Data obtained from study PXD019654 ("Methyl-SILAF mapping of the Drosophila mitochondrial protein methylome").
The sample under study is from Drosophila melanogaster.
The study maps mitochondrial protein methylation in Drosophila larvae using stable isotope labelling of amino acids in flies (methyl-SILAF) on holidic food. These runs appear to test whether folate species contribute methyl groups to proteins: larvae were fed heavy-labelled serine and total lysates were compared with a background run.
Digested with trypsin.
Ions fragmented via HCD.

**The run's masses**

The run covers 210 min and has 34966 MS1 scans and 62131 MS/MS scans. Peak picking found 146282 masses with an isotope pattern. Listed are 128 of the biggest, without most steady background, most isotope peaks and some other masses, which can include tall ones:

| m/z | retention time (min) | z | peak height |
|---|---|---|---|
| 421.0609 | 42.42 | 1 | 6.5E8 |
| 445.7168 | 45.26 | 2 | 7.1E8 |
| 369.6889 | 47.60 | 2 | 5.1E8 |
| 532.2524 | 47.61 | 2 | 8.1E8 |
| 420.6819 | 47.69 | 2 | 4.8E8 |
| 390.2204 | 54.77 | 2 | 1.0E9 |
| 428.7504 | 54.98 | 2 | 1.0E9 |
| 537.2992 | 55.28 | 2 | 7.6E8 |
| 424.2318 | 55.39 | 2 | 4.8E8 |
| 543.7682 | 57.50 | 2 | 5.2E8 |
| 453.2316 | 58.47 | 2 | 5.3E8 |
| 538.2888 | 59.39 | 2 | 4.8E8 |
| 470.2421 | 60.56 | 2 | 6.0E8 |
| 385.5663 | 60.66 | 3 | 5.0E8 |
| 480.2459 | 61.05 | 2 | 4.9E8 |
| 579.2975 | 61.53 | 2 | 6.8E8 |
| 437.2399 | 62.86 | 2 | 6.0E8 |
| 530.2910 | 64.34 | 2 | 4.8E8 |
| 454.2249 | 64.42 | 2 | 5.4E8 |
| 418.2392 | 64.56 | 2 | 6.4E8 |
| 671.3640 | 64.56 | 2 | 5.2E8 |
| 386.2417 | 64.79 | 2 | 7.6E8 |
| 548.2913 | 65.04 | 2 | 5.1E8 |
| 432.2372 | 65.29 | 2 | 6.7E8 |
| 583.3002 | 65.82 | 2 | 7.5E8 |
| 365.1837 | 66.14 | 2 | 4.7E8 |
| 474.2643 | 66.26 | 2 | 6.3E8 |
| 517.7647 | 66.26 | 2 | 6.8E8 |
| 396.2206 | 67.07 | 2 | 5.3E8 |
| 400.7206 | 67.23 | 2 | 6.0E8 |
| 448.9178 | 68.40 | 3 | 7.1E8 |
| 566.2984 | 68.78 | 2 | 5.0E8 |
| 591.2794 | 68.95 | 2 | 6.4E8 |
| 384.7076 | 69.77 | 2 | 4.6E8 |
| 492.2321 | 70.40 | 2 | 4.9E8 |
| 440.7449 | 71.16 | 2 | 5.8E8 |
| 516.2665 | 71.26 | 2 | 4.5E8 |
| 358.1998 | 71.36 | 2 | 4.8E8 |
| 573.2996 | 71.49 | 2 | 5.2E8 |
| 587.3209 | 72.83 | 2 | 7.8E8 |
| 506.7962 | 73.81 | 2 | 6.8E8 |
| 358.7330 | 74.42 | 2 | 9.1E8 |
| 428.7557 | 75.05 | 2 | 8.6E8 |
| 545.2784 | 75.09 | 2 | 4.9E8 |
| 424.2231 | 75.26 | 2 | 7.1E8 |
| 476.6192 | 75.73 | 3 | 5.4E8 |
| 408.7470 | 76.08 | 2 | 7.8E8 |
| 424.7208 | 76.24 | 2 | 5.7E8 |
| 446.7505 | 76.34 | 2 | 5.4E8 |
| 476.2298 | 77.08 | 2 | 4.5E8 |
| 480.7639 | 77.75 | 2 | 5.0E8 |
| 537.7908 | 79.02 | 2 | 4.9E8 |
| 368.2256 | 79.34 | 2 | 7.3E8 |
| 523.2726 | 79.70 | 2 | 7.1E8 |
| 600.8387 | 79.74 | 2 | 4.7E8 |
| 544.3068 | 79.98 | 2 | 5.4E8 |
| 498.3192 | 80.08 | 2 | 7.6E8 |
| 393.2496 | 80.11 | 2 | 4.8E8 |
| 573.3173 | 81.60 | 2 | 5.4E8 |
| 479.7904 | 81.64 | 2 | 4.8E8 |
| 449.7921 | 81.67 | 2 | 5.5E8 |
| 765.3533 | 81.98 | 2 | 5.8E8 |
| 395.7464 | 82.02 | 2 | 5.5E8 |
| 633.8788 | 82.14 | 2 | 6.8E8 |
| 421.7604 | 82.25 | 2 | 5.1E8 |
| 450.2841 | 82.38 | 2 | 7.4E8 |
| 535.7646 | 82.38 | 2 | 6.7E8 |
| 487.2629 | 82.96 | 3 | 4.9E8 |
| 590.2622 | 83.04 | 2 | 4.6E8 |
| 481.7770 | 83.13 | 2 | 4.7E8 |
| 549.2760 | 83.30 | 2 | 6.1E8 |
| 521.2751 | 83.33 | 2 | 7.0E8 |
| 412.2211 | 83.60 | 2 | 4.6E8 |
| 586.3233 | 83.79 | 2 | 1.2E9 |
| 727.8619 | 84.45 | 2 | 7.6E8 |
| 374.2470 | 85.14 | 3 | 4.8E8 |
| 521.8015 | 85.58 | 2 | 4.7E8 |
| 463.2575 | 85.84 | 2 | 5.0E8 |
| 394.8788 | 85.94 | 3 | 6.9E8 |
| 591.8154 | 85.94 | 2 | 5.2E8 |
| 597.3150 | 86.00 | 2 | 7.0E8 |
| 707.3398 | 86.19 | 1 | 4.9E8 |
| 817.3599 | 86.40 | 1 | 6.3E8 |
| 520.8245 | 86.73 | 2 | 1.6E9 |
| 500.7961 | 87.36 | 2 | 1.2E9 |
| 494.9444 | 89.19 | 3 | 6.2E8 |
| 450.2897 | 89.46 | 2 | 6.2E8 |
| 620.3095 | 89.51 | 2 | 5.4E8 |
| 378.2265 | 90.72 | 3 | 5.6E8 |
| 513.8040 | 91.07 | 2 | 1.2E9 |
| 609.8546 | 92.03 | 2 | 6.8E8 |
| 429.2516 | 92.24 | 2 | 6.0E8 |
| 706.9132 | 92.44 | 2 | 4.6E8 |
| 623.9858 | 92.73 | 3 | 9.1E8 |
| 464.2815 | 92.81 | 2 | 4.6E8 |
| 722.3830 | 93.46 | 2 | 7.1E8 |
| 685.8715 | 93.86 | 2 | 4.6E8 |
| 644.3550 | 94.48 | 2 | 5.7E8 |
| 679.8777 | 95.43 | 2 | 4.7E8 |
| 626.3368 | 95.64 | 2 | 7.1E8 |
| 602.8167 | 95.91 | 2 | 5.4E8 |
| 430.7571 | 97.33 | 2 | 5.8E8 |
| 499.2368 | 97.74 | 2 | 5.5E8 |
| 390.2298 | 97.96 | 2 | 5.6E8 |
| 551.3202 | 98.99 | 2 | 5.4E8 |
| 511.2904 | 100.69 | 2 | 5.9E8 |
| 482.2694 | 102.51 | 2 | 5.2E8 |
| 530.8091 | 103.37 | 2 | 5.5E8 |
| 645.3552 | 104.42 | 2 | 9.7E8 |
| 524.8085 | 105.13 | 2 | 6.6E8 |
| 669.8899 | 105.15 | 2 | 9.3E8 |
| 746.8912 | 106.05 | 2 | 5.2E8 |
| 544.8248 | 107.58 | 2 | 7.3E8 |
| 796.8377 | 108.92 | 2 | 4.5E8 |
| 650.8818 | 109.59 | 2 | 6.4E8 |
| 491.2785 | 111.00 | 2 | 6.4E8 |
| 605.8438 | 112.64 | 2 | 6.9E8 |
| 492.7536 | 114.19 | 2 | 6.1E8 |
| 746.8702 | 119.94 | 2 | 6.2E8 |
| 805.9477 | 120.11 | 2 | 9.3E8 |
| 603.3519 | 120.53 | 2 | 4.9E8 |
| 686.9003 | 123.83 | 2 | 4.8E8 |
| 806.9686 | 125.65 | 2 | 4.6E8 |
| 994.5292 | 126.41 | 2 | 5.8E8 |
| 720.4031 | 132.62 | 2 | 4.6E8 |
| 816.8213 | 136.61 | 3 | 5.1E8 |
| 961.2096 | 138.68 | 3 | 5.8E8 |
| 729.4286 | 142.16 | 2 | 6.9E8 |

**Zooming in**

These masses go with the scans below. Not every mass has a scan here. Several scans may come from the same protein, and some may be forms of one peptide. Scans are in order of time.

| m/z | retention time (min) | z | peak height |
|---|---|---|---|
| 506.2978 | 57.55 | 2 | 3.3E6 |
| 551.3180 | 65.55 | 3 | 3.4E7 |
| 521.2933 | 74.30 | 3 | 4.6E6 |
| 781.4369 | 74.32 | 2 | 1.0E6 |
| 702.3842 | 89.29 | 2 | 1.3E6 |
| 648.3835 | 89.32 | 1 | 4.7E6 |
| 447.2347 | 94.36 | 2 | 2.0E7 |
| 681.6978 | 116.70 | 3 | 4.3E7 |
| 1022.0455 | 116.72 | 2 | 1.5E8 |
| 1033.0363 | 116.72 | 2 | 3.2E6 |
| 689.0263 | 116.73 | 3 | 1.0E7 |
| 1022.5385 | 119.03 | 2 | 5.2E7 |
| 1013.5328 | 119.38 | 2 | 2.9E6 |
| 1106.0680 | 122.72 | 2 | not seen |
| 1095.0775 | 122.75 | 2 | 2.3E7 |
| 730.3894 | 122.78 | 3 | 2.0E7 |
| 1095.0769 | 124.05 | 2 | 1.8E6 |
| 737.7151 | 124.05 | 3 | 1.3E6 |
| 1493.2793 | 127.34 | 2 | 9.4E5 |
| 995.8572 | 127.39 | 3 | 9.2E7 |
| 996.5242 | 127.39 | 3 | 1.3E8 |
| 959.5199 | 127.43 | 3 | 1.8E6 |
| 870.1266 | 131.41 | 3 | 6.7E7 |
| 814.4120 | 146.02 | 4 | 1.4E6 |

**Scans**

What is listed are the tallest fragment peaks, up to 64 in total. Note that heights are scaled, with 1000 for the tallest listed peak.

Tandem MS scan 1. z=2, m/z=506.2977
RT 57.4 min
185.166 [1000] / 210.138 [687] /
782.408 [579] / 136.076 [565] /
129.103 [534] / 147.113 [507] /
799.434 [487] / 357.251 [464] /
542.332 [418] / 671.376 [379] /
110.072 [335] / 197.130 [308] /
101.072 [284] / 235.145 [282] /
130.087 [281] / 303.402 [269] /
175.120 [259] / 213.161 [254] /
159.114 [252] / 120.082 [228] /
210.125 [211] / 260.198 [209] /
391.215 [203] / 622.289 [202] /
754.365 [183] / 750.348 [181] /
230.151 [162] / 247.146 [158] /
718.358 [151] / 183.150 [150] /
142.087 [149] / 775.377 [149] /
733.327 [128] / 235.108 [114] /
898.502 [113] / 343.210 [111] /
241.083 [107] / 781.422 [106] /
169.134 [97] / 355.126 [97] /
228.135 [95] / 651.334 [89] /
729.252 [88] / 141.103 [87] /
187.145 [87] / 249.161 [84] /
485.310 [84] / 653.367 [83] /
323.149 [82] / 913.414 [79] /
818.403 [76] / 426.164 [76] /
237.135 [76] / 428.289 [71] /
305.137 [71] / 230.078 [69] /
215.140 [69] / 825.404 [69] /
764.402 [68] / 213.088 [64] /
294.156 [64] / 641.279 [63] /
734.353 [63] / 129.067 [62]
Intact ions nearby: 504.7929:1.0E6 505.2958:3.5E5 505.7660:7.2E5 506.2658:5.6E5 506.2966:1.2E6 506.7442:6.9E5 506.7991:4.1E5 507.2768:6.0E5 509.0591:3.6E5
Best candidate: LVQEGGAPIK
Match confidence: 0.99
Source protein: Succinyl-CoA:3-ketoacid-coenzyme A transferase, mitochondrial (Scot, Q9W058)
Assignments: 101.072 -> imm. Q, 129.103 -> y1-H2O, 130.087 -> y1-NH3, 147.113 -> y1, 185.166 -> a2, 213.161 -> b2, 260.198 -> y2, 357.251 -> y3, 391.215 -> y8-H2O^2, 428.289 -> y4, 485.310 -> y5, 542.332 -> y6, 653.367 -> y7-H2O, 671.376 -> y7, 781.422 -> y8-H2O, 782.408 -> y8-NH3, 799.434 -> y8, 898.502 -> y9

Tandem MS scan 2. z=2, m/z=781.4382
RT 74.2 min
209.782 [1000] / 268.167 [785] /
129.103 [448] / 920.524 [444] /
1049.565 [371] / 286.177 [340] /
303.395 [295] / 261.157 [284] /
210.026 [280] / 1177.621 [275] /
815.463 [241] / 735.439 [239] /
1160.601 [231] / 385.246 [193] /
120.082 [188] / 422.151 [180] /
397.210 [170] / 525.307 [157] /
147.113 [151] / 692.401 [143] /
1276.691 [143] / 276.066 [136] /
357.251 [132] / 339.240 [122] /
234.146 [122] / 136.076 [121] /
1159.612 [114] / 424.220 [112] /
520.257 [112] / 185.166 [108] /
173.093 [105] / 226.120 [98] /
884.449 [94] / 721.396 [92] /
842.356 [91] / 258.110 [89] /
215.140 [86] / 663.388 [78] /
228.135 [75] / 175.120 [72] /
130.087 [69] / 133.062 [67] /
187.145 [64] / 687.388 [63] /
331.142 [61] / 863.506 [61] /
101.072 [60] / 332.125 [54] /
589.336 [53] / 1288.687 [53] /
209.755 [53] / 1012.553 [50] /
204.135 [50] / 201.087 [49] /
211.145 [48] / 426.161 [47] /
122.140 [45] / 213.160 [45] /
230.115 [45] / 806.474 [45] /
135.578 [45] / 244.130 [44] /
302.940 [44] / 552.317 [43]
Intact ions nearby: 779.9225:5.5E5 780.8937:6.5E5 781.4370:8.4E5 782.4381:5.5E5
Best candidate: ATLVQEGGAPIKYSK
Match confidence: 0.99
Source protein: Succinyl-CoA:3-ketoacid-coenzyme A transferase, mitochondrial (Scot, Q9W058)
Assignments: 101.072 -> imm. Q, 129.103 -> y1-H2O, 130.087 -> y1-NH3, 136.076 -> imm. Y, 147.113 -> y1, 173.093 -> b2, 185.166 -> internal LV-CO, 187.145 -> internal TL-CO, 211.145 -> internal PI, 213.160 -> internal LV, 215.140 -> internal TL, 226.120 -> internal GAP, 228.135 -> internal VQ, 230.115 -> internal QE-CO, 234.146 -> y2, 258.110 -> internal QE, 268.167 -> b3-H2O, 286.177 -> b3, 339.240 -> internal PIK, 357.251 -> a4, 385.246 -> b4, 397.210 -> y3, 525.307 -> y4, 589.336 -> internal PIKYS, 735.439 -> y6, 806.474 -> y7, 863.506 -> y8, 920.524 -> y9, 1049.565 -> y10, 1159.612 -> y11-H2O, 1160.601 -> y11-NH3, 1177.621 -> y11, 1276.691 -> y12

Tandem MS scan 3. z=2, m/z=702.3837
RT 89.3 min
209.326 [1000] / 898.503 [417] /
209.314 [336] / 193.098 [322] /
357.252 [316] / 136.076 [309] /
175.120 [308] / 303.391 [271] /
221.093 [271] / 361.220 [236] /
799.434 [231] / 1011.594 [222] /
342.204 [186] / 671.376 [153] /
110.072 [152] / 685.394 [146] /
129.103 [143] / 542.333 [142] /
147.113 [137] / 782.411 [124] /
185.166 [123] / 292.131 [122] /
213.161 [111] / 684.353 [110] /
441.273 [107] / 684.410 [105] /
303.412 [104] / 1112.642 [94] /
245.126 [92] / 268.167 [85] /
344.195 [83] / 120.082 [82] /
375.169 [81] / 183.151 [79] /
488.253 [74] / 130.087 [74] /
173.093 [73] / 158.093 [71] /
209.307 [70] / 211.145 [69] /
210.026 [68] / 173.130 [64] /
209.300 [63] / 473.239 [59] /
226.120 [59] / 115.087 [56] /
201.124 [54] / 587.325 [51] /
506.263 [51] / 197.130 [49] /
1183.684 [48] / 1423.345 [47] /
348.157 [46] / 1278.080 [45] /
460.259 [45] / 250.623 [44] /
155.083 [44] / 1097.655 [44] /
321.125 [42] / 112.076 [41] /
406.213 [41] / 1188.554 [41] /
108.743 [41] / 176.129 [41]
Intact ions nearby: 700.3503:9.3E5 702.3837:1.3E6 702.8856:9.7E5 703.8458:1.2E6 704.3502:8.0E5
Against scan 1, this peptide measures about 392.17 Da heavier. Shared peaks include that scan's y1, y3, y6, y7, y8 and y9.
Best candidate: GYATLVQEGGAPIK
Match confidence: 0.99
Source protein: Succinyl-CoA:3-ketoacid-coenzyme A transferase, mitochondrial (Scot, Q9W058)
Assignments: 129.103 -> y1-H2O, 130.087 -> y1-NH3, 136.076 -> imm. Y, 147.113 -> y1, 193.098 -> a2, 221.093 -> b2, 226.120 -> internal GAP, 292.131 -> b3, 357.252 -> y3, 375.169 -> b4-H2O, 488.253 -> b5-H2O, 506.263 -> b5, 542.333 -> y6, 587.325 -> b6-H2O, 671.376 -> y7, 782.411 -> y8-NH3, 799.434 -> y8, 898.503 -> y9, 1011.594 -> y10, 1112.642 -> y11, 1183.684 -> y12

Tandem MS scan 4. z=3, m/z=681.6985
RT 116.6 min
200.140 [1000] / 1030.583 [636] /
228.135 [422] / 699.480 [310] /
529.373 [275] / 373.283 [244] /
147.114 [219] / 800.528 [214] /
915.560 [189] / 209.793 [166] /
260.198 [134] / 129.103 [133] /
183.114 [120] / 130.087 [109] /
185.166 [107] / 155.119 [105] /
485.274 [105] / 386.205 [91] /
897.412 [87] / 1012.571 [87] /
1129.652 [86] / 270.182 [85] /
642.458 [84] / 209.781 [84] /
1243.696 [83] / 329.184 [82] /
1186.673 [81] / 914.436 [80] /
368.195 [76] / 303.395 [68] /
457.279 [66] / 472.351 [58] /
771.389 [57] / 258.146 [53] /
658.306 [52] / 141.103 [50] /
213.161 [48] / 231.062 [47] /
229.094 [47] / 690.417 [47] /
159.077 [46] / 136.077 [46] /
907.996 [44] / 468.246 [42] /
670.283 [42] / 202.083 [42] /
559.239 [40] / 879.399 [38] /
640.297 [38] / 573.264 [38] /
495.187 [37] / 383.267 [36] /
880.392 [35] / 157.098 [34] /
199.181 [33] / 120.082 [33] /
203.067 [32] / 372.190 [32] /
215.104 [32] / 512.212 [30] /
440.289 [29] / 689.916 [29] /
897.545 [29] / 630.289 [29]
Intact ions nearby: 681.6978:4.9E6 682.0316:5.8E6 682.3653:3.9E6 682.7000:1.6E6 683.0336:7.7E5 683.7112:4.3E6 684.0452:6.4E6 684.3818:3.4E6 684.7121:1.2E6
Best candidate: NITGVSNNGGVDDTGLGVLIK
Match confidence: 0.99
Source protein: Succinyl-CoA:3-ketoacid-coenzyme A transferase, mitochondrial (Scot, Q9W058)
Assignments: 129.103 -> y1-H2O, 130.087 -> y1-NH3, 147.114 -> y1, 157.098 -> internal GV, 159.077 -> internal TG, 185.166 -> internal VL-CO, 200.140 -> a2, 202.083 -> internal SN, 203.067 -> internal DD-CO, 213.161 -> internal VL, 215.104 -> internal VD, 228.135 -> b2, 229.094 -> internal NN, 231.062 -> internal DD, 258.146 -> internal TGV, 260.198 -> y2, 270.182 -> internal LGV, 329.184 -> b3, 368.195 -> b4-H2O, 373.283 -> y3, 383.267 -> internal LGVL, 386.205 -> b4, 457.279 -> a5, 468.246 -> b5-NH3, 472.351 -> y4, 485.274 -> b5, 529.373 -> y5, 642.458 -> y6, 699.480 -> y7, 800.528 -> y8, 897.412 -> b10-NH3, 897.545 -> y9-H2O, 914.436 -> b10, 915.560 -> y9, 1012.571 -> y10-H2O, 1030.583 -> y10, 1129.652 -> y11, 1186.673 -> y12, 1243.696 -> y13

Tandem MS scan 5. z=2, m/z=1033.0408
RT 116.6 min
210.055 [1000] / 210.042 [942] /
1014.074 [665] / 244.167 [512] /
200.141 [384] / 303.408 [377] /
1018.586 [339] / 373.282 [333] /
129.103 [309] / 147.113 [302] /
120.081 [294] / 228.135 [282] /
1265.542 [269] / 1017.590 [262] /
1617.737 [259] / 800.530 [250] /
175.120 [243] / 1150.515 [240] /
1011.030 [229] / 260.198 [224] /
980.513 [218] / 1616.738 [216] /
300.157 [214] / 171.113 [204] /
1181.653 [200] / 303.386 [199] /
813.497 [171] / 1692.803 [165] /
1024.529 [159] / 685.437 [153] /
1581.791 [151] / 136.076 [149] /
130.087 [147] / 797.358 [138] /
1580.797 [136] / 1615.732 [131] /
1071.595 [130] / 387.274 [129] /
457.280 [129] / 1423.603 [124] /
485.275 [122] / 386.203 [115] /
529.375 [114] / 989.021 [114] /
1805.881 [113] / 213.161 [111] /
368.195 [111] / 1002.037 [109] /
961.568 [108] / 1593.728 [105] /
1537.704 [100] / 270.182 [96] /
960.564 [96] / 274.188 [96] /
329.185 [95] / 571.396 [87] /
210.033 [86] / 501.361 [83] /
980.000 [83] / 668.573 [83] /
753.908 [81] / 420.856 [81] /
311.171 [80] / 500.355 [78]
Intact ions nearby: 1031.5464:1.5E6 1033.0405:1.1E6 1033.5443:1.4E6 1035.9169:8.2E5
Against scan 4, this peptide measures about 21.99 Da heavier. Recurring here: that scan's b3, b4, b5, y1, y2, y3, y5 and y8.
Best candidate: NITGVSNNGGVDDTGLGVLIK plus a sodium ion in place of a proton (+21.982 Da), site not determined
Match confidence: 0.90
Source protein: Succinyl-CoA:3-ketoacid-coenzyme A transferase, mitochondrial (Scot, Q9W058)
Assignments: 129.103 -> y1-H2O, 130.087 -> y1-NH3, 147.113 -> y1, 200.141 -> a2, 228.135 -> b2, 260.198 -> y2, 270.182 -> internal LGV, 311.171 -> b3-H2O, 329.185 -> b3, 368.195 -> b4-H2O, 373.282 -> y3, 386.203 -> b4, 457.280 -> a5, 485.275 -> b5, 529.375 -> y5, 800.530 -> y8, 1024.529 -> prec-NH3^2, 1150.515 -> b12, 1265.542 -> b13, 1423.603 -> b15, 1580.797 -> y16, 1581.791 -> y16 13C, 1593.728 -> b17, 1692.803 -> b18, 1805.881 -> b19

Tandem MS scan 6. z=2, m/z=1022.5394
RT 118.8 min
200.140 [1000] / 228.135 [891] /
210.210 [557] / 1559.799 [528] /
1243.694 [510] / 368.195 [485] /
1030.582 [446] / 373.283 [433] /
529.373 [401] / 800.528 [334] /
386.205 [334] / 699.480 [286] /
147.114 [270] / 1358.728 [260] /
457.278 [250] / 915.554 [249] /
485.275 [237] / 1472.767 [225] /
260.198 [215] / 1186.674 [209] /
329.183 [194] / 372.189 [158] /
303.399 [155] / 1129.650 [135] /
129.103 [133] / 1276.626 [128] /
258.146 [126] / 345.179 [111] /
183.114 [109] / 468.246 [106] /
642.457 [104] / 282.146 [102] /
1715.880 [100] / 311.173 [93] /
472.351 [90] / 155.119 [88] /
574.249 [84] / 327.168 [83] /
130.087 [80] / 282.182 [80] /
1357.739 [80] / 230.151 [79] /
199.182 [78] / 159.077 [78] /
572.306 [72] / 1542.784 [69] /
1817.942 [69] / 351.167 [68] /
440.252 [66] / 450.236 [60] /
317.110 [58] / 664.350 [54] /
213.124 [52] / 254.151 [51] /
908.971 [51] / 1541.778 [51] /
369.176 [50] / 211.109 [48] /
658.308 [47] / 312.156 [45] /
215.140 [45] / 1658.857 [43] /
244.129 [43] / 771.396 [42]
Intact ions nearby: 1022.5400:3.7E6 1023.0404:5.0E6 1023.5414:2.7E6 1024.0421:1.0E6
Against scan 4, this peptide measures about 0.99 Da heavier. The peaks in common include that scan's y6, y7, y8, y9, y10, y11, y12 and y13.
Best candidate: NITGVSNN(+0.98)GGVDDTGLGVLIK
Match confidence: 0.95
Lower-ranked matches: NITGVSN(+0.98)NGGVDDTGLGVLIK, probability 0.05
Source protein: Succinyl-CoA:3-ketoacid-coenzyme A transferase, mitochondrial (Scot, Q9W058)
Assignments (first sequence): 129.103 -> y1-H2O, 130.087 -> y1-NH3, 147.114 -> y1, 159.077 -> internal TG, 200.140 -> a2, 211.109 -> b2-NH3, 215.140 -> internal IT, 228.135 -> b2, 244.129 -> internal GVS, 258.146 -> internal TGV, 260.198 -> y2, 311.173 -> b3-H2O, 312.156 -> b3-NH3, 317.110 -> internal SNN(+0.98), 329.183 -> b3, 345.179 -> internal TGVS, 368.195 -> b4-H2O, 369.176 -> b4-NH3, 373.283 -> y3, 386.205 -> b4, 457.278 -> a5, 468.246 -> b5-NH3, 472.351 -> y4, 485.275 -> b5, 529.373 -> y5, 572.306 -> b6, 642.457 -> y6, 699.480 -> y7, 771.396 -> y16-H2O^2, 800.528 -> y8, 908.971 -> y19^2, 915.554 -> y9, 1030.582 -> y10, 1129.650 -> y11, 1186.674 -> y12, 1243.694 -> y13, 1358.728 -> y14, 1472.767 -> y15, 1541.778 -> y16-H2O, 1542.784 -> y16-NH3, 1559.799 -> y16, 1658.857 -> y17, 1715.880 -> y18

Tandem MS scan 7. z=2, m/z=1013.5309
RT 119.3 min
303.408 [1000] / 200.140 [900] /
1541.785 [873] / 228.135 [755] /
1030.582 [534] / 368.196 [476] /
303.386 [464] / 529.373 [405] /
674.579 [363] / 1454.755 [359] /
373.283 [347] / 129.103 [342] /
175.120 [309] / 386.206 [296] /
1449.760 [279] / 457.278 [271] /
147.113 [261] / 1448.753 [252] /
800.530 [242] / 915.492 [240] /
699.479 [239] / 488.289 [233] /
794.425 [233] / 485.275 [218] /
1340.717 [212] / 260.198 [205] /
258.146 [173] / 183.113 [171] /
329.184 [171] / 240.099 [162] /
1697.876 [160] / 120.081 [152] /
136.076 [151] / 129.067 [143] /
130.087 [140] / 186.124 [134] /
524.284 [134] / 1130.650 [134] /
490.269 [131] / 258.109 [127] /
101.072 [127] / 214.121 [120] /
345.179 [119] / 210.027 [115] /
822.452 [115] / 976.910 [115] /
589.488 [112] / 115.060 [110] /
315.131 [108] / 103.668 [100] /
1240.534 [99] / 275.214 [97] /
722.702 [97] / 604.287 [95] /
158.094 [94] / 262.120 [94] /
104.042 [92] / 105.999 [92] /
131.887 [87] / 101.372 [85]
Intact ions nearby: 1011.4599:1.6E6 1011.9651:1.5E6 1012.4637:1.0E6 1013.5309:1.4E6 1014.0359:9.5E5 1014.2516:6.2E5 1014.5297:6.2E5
Relative to scan 4, the neutral mass is about 17.03 Da lighter. Shared peaks include that scan's b5, y1, y2, y3, y5, y7, y8 and y10.
Best candidate: NITGVSNN(-17.03)GGVDDTGLGVLIK
Match confidence: 0.60
Lower-ranked matches: NITGVSN(-17.03)NGGVDDTGLGVLIK, probability 0.10
Source protein: Succinyl-CoA:3-ketoacid-coenzyme A transferase, mitochondrial (Scot, Q9W058), if the peptide is right
Assignments (first sequence): 129.103 -> y1-H2O, 130.087 -> y1-NH3, 147.113 -> y1, 200.140 -> a2, 214.121 -> internal GGV, 228.135 -> b2, 258.146 -> internal TGV, 260.198 -> y2, 329.184 -> b3, 345.179 -> internal TGVS, 368.196 -> b4-H2O, 373.283 -> y3, 386.206 -> b4, 457.278 -> a5, 485.275 -> b5, 529.373 -> y5, 699.479 -> y7, 800.530 -> y8, 1030.582 -> y10, 1340.717 -> y14, 1454.755 -> y15, 1541.785 -> y16, 1697.876 -> y18

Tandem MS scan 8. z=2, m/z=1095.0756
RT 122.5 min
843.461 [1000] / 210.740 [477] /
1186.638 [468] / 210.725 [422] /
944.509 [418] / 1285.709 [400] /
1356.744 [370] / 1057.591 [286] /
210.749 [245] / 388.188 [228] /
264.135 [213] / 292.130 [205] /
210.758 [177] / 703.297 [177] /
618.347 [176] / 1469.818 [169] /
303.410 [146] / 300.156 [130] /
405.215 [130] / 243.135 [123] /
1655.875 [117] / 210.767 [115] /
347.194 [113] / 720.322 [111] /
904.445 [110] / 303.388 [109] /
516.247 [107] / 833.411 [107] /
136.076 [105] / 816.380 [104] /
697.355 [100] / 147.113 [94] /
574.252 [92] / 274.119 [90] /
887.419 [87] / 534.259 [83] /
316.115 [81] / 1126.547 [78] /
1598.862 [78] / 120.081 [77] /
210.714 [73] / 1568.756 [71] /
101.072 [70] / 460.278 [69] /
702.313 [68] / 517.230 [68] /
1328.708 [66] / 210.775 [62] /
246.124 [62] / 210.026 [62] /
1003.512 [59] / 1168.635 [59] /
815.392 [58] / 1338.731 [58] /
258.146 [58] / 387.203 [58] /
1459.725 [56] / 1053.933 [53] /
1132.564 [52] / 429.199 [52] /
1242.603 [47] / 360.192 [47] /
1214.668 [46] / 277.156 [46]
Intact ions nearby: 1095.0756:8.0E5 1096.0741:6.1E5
Best candidate: QYLEGELAVELTPQGTLAEK
Match confidence: 0.99
Source protein: Succinyl-CoA:3-ketoacid-coenzyme A transferase, mitochondrial (Scot, Q9W058)
Assignments: 101.072 -> a1, 136.076 -> imm. Y, 147.113 -> y1, 243.135 -> internal LE, 258.146 -> y2-H2O, 264.135 -> a2, 274.119 -> b2-H2O, 277.156 -> internal YL, 292.130 -> b2, 300.156 -> internal LEG, 316.115 -> internal EGE, 347.194 -> y3, 387.203 -> b3-H2O, 388.188 -> b3-NH3, 405.215 -> b3, 429.199 -> internal LEGE, 460.278 -> y4, 516.247 -> b4-H2O, 517.230 -> b4-NH3, 534.259 -> b4, 574.252 -> b5-NH3, 618.347 -> y6, 702.313 -> b6-H2O, 703.297 -> b6-NH3, 720.322 -> b6, 815.392 -> b7-H2O, 816.380 -> b7-NH3, 833.411 -> b7, 843.461 -> y8, 887.419 -> b8-NH3, 904.445 -> b8, 944.509 -> y9, 1003.512 -> b9, 1057.591 -> y10, 1132.564 -> b10, 1168.635 -> y11-H2O, 1186.638 -> y11, 1285.709 -> y12, 1338.731 -> y13-H2O, 1356.744 -> y13, 1469.818 -> y14, 1598.862 -> y15, 1655.875 -> y16

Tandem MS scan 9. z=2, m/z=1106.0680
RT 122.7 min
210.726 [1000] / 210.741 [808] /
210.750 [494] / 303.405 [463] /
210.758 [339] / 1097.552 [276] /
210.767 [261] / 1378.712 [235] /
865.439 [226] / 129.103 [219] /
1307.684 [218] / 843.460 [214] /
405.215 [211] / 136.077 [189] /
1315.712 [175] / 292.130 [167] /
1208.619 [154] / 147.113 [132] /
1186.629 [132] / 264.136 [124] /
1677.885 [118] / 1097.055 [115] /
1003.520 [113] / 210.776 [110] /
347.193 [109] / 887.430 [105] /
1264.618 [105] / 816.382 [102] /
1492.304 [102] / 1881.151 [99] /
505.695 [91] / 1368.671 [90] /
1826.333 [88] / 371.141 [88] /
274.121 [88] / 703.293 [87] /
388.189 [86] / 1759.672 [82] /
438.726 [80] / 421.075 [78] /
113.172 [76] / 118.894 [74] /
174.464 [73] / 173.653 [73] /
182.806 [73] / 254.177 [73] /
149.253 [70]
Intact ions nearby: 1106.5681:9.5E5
Best candidate: QYLEGELAVELTPQGTLAEK and a sodium ion in place of a proton (+21.982 Da), position not fixed by the fragments
Match confidence: 0.40
Source protein: Succinyl-CoA:3-ketoacid-coenzyme A transferase, mitochondrial (Scot, Q9W058), if the peptide is right
Assignments: 129.103 -> y1-H2O, 136.077 -> imm. Y, 147.113 -> y1, 264.136 -> a2, 274.121 -> b2-H2O, 292.130 -> b2, 347.193 -> y3, 388.189 -> b3-NH3, 405.215 -> b3, 703.293 -> b6-NH3, 816.382 -> b7-NH3, 843.460 -> y8, 1003.520 -> b9, 1097.055 -> prec-H2O^2, 1097.552 -> prec-NH3^2, 1208.619 -> y11, 1307.684 -> y12, 1368.671 -> b12, 1378.712 -> y13, 1677.885 -> y16

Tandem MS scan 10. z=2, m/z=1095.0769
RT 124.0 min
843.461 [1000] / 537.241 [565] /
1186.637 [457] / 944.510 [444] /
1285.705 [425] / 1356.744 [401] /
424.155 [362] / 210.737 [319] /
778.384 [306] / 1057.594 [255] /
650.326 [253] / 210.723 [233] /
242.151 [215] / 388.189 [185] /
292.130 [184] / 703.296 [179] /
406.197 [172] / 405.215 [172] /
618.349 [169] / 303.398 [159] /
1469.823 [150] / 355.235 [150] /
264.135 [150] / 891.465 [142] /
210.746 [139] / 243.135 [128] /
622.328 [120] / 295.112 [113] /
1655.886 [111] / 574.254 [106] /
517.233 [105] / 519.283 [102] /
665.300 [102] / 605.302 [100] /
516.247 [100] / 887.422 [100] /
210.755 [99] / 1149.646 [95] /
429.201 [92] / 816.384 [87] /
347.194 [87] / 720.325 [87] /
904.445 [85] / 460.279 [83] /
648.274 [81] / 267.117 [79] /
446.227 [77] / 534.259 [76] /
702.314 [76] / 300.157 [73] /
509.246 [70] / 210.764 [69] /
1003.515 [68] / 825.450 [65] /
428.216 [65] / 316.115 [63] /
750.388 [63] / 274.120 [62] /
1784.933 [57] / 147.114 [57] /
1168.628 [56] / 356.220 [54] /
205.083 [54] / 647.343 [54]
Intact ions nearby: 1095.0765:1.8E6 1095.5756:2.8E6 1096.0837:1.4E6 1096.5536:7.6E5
The same precursor as scan 8, but 2 min later. The peaks in common include that scan's y8, y9, y10, y11, y12, y13, y14 and y16.
Best candidate: QYLEGELAVELTPQGTLAEK
Match confidence: 0.99
Source protein: Succinyl-CoA:3-ketoacid-coenzyme A transferase, mitochondrial (Scot, Q9W058)
Assignments: 147.114 -> y1, 243.135 -> internal LE, 264.135 -> a2, 274.120 -> b2-H2O, 292.130 -> b2, 300.157 -> internal LEG, 316.115 -> internal EGE, 347.194 -> y3, 388.189 -> b3-NH3, 405.215 -> b3, 406.197 -> internal YLE, 429.201 -> internal LEGE, 460.279 -> y4, 516.247 -> b4-H2O, 517.233 -> b4-NH3, 534.259 -> b4, 574.254 -> b5-NH3, 618.349 -> y6, 702.314 -> b6-H2O, 703.296 -> b6-NH3, 720.325 -> b6, 816.384 -> b7-NH3, 825.450 -> y8-H2O, 843.461 -> y8, 887.422 -> b8-NH3, 904.445 -> b8, 944.510 -> y9, 1003.515 -> b9, 1057.594 -> y10, 1168.628 -> y11-H2O, 1186.637 -> y11, 1285.705 -> y12, 1356.744 -> y13, 1469.823 -> y14, 1655.886 -> y16, 1784.933 -> y17

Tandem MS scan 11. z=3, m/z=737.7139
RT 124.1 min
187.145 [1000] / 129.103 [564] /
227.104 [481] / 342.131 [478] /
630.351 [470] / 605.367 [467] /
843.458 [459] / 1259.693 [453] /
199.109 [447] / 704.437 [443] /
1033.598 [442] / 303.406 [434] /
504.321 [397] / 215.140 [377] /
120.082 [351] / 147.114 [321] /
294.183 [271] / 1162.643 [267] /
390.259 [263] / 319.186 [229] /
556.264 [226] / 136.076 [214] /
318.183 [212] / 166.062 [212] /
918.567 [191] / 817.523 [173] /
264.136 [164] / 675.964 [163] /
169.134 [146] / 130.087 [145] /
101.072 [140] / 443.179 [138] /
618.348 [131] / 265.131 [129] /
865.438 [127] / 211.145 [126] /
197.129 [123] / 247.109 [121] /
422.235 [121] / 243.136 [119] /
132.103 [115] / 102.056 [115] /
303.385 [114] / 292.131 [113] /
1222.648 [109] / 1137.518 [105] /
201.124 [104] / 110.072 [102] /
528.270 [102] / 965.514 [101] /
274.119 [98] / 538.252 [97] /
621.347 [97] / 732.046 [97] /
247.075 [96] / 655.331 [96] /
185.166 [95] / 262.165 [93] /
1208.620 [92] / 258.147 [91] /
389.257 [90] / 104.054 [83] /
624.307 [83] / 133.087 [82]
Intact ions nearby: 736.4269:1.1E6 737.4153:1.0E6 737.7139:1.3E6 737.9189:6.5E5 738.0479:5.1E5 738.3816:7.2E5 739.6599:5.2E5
Best candidate: QYLEGELAVELTPQGTLAEK + a sodium ion in place of a proton (+21.982 Da) (site open)
Match confidence: 0.40
Source protein: Succinyl-CoA:3-ketoacid-coenzyme A transferase, mitochondrial (Scot, Q9W058), if the peptide is right
Assignments: 101.072 -> a1, 102.056 -> imm. E, 129.103 -> y1-H2O, 130.087 -> y1-NH3, 136.076 -> imm. Y, 147.114 -> y1, 258.147 -> y2-H2O, 264.136 -> a2, 274.119 -> b2-H2O, 292.131 -> b2, 422.235 -> y8^2, 618.348 -> y6, 843.458 -> y8, 1137.518 -> b10-NH3, 1208.620 -> y11

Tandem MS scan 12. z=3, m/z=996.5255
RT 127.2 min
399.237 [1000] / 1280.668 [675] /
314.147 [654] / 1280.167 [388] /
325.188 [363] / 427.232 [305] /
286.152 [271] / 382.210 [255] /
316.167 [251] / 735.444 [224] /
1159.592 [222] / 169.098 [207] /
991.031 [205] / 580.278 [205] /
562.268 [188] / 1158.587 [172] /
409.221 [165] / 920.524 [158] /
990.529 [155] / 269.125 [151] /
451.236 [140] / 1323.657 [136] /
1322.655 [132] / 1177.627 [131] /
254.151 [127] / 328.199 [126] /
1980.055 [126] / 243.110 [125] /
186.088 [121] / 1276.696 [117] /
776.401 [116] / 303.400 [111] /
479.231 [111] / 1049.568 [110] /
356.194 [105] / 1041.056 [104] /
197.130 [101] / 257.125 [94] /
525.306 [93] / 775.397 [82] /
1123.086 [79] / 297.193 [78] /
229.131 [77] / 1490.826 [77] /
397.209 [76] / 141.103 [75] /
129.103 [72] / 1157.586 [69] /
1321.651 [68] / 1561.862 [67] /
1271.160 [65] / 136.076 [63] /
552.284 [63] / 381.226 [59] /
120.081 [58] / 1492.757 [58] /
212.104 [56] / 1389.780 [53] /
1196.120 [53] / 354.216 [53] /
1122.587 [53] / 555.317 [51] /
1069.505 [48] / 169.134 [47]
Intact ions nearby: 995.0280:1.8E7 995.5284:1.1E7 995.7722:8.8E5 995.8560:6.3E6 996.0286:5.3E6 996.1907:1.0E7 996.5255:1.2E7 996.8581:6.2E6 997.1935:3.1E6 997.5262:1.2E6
Best candidate: AGGAGIPAFYTPTGYATLVQEGGAPIKYSK selected as M+2
Match confidence: 0.99
Source protein: Succinyl-CoA:3-ketoacid-coenzyme A transferase, mitochondrial (Scot, Q9W058)
Assignments: 120.081 -> imm. F, 129.103 -> y1-H2O, 136.076 -> imm. Y, 186.088 -> b3, 229.131 -> a4, 243.110 -> internal GGAG, 254.151 -> y4-H2O^2, 257.125 -> b4, 286.152 -> a5, 314.147 -> b5, 316.167 -> internal PAF, 397.209 -> y3, 399.237 -> a6, 409.221 -> b6-H2O, 427.232 -> b6, 479.231 -> internal PAFY, 525.306 -> y4, 580.278 -> internal PAFYT, 735.444 -> y6, 920.524 -> y9, 990.529 -> y19^2, 991.031 -> y19^2 13C, 1041.056 -> y20^2, 1049.568 -> y10, 1122.587 -> y21^2, 1123.086 -> y21^2 13C, 1177.627 -> y11, 1196.120 -> y22^2, 1271.160 -> y24-H2O^2, 1276.696 -> y12, 1280.167 -> y24^2, 1280.668 -> y24^2 13C, 1389.780 -> y13, 1490.826 -> y14, 1561.862 -> y15, 1980.055 -> y19

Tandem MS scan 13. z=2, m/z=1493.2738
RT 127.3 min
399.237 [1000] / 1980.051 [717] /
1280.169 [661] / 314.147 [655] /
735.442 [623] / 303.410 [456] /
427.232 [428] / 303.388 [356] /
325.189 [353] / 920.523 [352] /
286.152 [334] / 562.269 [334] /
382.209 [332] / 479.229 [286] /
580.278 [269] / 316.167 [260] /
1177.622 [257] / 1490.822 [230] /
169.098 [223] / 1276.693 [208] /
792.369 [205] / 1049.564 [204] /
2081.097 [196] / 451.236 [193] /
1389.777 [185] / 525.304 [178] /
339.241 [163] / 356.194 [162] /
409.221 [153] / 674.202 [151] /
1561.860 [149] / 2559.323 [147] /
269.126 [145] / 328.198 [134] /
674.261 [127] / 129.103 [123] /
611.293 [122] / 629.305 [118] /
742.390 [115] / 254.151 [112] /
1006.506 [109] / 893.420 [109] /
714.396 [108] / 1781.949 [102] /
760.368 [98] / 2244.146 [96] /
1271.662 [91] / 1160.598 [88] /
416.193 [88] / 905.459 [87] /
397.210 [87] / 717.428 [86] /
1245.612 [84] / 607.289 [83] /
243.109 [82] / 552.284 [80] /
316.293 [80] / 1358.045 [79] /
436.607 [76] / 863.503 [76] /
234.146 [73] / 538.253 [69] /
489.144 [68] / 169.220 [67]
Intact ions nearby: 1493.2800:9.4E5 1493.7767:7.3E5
Compared with scan 2, this peptide measures about 1423.67 Da heavier. The peaks in common include that scan's y3, y4, y6, y8, y9, y10, y11 and y12.
Best candidate: AGGAGIPAFYTPTGYATLVQEGGAPIKYSK
Match confidence: 0.98
Source protein: Succinyl-CoA:3-ketoacid-coenzyme A transferase, mitochondrial (Scot, Q9W058)
Assignments: 129.103 -> y1-H2O, 169.098 -> internal PA, 234.146 -> y2, 243.109 -> internal GGAG, 286.152 -> a5, 314.147 -> b5, 316.167 -> internal PAF, 339.241 -> internal PIK, 397.210 -> y3, 399.237 -> a6, 409.221 -> b6-H2O, 427.232 -> b6, 479.229 -> internal PAFY, 525.304 -> y4, 580.278 -> internal PAFYT, 714.396 -> a9, 717.428 -> y6-H2O, 735.442 -> y6, 742.390 -> b9, 863.503 -> y8, 905.459 -> b10, 920.523 -> y9, 1006.506 -> b11, 1049.564 -> y10, 1160.598 -> y11-NH3, 1177.622 -> y11, 1271.662 -> y24-NH3^2, 1276.693 -> y12, 1280.169 -> y24^2, 1389.777 -> y13, 1490.822 -> y14, 1561.860 -> y15, 1781.949 -> y17, 1980.051 -> y19, 2081.097 -> y20, 2244.146 -> y21, 2559.323 -> y24

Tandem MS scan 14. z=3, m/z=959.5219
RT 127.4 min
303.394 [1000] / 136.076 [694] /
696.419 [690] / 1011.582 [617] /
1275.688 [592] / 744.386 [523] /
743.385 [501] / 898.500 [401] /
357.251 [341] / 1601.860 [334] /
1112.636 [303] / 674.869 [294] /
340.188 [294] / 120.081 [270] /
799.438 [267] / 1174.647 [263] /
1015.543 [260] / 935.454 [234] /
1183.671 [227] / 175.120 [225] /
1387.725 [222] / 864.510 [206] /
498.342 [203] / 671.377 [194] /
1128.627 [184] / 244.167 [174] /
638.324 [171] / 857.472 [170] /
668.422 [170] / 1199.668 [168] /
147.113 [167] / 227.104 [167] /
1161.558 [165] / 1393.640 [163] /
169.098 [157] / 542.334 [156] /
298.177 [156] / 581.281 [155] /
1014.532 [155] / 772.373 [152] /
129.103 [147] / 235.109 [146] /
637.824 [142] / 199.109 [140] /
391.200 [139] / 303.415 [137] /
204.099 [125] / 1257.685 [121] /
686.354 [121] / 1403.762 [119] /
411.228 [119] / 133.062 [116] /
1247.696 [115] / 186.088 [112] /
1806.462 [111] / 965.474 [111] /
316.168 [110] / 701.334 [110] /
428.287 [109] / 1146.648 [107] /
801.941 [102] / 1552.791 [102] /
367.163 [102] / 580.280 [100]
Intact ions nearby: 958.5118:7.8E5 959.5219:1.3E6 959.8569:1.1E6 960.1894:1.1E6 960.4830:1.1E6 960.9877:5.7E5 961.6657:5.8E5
Against scan 3, the neutral mass is about 1472.79 Da heavier. Shared peaks include that scan's y1, y3, y6, y7, y8, y9, y11 and y12.
Best candidate: IRAGGAGIPAFYTPTGYATLVQEGGAPIK
Match confidence: 0.99
Source protein: Succinyl-CoA:3-ketoacid-coenzyme A transferase, mitochondrial (Scot, Q9W058)
Assignments: 120.081 -> imm. F, 129.103 -> y1-H2O, 136.076 -> imm. Y, 147.113 -> y1, 169.098 -> internal PA, 186.088 -> internal AGG, 199.109 -> internal TP, 235.109 -> internal YA, 316.168 -> internal PAF, 357.251 -> y3, 428.287 -> y4, 542.334 -> y6, 580.280 -> internal PAFYT, 668.422 -> a8, 671.377 -> y7, 696.419 -> b8, 744.386 -> y15-NH3^2, 799.438 -> y8, 864.510 -> b10, 898.500 -> y9, 1011.582 -> b11, 1112.636 -> y11, 1146.648 -> a12, 1174.647 -> b12, 1183.671 -> y12, 1247.696 -> a13, 1257.685 -> b13-H2O, 1275.688 -> b13, 1403.762 -> y14, 1601.860 -> y16

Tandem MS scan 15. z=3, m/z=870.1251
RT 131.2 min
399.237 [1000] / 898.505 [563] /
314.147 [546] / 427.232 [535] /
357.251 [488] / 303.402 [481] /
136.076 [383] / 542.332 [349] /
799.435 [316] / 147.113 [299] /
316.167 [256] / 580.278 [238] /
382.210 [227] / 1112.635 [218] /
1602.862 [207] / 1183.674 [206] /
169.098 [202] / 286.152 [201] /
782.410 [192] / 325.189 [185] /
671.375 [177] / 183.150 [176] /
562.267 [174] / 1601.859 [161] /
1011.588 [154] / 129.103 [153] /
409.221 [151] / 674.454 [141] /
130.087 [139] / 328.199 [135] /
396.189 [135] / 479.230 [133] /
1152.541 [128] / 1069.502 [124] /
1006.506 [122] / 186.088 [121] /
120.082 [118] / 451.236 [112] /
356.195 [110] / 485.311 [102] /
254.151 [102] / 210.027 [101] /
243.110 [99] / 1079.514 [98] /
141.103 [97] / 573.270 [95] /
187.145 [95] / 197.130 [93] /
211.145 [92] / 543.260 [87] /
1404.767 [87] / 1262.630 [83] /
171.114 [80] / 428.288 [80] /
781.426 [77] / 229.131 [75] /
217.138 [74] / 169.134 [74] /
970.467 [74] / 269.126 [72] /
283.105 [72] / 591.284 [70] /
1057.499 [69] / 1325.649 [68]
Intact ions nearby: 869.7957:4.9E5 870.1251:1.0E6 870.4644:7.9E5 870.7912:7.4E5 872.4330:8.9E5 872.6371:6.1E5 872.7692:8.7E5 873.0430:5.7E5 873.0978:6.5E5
Best candidate: AGGAGIPAFYTPTGYATLVQEGGAPIK selected as M+1
Match confidence: 0.99
Source protein: Succinyl-CoA:3-ketoacid-coenzyme A transferase, mitochondrial (Scot, Q9W058)
Assignments: 120.082 -> imm. F, 129.103 -> y1-H2O, 130.087 -> y1-NH3, 136.076 -> imm. Y, 141.103 -> internal PA-CO, 147.113 -> y1, 169.098 -> internal PA, 171.114 -> internal GI, 183.150 -> internal IP-CO, 186.088 -> b3, 211.145 -> internal IP, 243.110 -> internal GGAG, 286.152 -> a5, 314.147 -> b5, 316.167 -> internal PAF, 357.251 -> y3, 399.237 -> a6, 409.221 -> b6-H2O, 427.232 -> b6, 428.288 -> y4, 479.230 -> internal PAFY, 485.311 -> y5, 542.332 -> y6, 580.278 -> internal PAFYT, 591.284 -> internal PTGYAT, 671.375 -> y7, 781.426 -> y8-H2O, 782.410 -> y8-NH3, 799.435 -> y8, 898.505 -> y9, 1006.506 -> b11, 1011.588 -> y10, 1112.635 -> y11, 1183.674 -> y12, 1601.859 -> y16, 1602.862 -> y16 13C

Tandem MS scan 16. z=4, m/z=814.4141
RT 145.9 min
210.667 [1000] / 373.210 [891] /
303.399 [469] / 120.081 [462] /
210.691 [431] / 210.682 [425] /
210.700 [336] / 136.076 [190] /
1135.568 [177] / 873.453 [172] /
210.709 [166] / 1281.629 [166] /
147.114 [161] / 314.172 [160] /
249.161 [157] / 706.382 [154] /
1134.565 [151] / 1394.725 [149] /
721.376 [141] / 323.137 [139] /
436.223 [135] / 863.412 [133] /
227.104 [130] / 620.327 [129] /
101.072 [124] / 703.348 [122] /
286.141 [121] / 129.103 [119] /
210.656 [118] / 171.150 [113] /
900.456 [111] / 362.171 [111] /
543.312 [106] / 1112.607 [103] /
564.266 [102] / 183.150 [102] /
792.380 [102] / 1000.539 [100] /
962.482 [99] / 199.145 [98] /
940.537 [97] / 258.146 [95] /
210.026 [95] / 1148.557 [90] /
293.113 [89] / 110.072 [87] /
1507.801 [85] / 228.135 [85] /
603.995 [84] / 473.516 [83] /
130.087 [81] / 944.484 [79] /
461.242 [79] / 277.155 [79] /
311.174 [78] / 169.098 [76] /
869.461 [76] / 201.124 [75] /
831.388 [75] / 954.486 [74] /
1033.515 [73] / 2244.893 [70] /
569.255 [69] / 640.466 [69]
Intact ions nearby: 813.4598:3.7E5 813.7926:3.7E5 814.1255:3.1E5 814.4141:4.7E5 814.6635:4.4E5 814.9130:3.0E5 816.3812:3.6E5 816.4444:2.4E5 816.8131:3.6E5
Best candidate: IYESAIDAVADVQDGAQILFGGFGIC(+57.02)GIPEK selected as M+1
Match confidence: 0.98
Source protein: Succinyl-CoA:3-ketoacid-coenzyme A transferase, mitochondrial (Scot, Q9W058)
Assignments: 101.072 -> imm. Q, 120.081 -> imm. F, 129.103 -> y1-H2O, 130.087 -> y1-NH3, 136.076 -> imm. Y, 147.114 -> y1, 249.161 -> a2, 258.146 -> y2-H2O, 277.155 -> b2, 286.141 -> internal DAV, 373.210 -> y3, 543.312 -> y5, 564.266 -> b5, 703.348 -> y6, 792.380 -> b7, 863.412 -> b8, 873.453 -> y8, 944.484 -> b9-H2O, 962.482 -> b9, 1033.515 -> b10, 1134.565 -> y11, 1135.568 -> y11 13C, 1148.557 -> b11, 1281.629 -> y12, 1394.725 -> y13, 1507.801 -> y14

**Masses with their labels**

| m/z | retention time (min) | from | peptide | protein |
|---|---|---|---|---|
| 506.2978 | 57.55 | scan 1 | LVQEGGAPIK | Scot |
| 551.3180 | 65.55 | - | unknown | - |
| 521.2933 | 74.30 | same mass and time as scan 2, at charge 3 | ATLVQEGGAPIKYSK | Scot |
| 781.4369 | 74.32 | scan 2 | ATLVQEGGAPIKYSK | Scot |
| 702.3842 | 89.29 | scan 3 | GYATLVQEGGAPIK | Scot |
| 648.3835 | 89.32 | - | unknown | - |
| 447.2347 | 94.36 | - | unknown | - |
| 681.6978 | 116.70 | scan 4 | NITGVSNNGGVDDTGLGVLIK | Scot |
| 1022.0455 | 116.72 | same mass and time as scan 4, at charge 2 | NITGVSNNGGVDDTGLGVLIK | Scot |
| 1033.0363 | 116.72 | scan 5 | NITGVSNNGGVDDTGLGVLIK + a sodium ion in place of a proton (+21.982 Da) (site open) | Scot |
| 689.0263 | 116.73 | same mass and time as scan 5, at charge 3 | NITGVSNNGGVDDTGLGVLIK, carrying a sodium ion in place of a proton (+21.982 Da) at an undetermined site | Scot |
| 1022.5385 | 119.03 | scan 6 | NITGVSNN(+0.98)GGVDDTGLGVLIK (site uncertain) | Scot |
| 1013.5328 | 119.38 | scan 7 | NITGVSNN(-17.03)GGVDDTGLGVLIK (uncertain) | Scot, if the peptide is right |
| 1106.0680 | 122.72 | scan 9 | QYLEGELAVELTPQGTLAEK with a sodium ion in place of a proton (+21.982 Da); the site is not settled (only a guess) | Scot, if the peptide is right |
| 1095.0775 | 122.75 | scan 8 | QYLEGELAVELTPQGTLAEK | Scot |
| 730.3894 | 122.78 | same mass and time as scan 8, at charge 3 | QYLEGELAVELTPQGTLAEK | Scot |
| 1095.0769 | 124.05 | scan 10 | QYLEGELAVELTPQGTLAEK | Scot |
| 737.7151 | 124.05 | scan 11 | QYLEGELAVELTPQGTLAEK plus a sodium ion in place of a proton (+21.982 Da), site not determined (only a guess) | Scot, if the peptide is right |
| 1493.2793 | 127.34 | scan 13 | AGGAGIPAFYTPTGYATLVQEGGAPIKYSK | Scot |
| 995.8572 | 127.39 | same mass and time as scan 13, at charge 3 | AGGAGIPAFYTPTGYATLVQEGGAPIKYSK | Scot |
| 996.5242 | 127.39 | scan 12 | AGGAGIPAFYTPTGYATLVQEGGAPIKYSK selected as M+2 | Scot |
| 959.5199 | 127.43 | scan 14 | IRAGGAGIPAFYTPTGYATLVQEGGAPIK | Scot |
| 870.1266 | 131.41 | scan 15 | AGGAGIPAFYTPTGYATLVQEGGAPIK selected as M+1 | Scot |
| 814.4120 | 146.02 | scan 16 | IYESAIDAVADVQDGAQILFGGFGIC(+57.02)GIPEK selected as M+1 | Scot |

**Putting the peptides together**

- Scans 1, 2, 3, 4, 5, 6, 8, 10, 12, 13, 14, 15 and 16: 9 peptides of Succinyl-CoA:3-ketoacid-coenzyme A transferase, mitochondrial (Scot, Q9W058). These scans cover residues 36-66, 78-98 and 119-170 of its 516 residues. Scans 7, 9 and 11 may belong here too.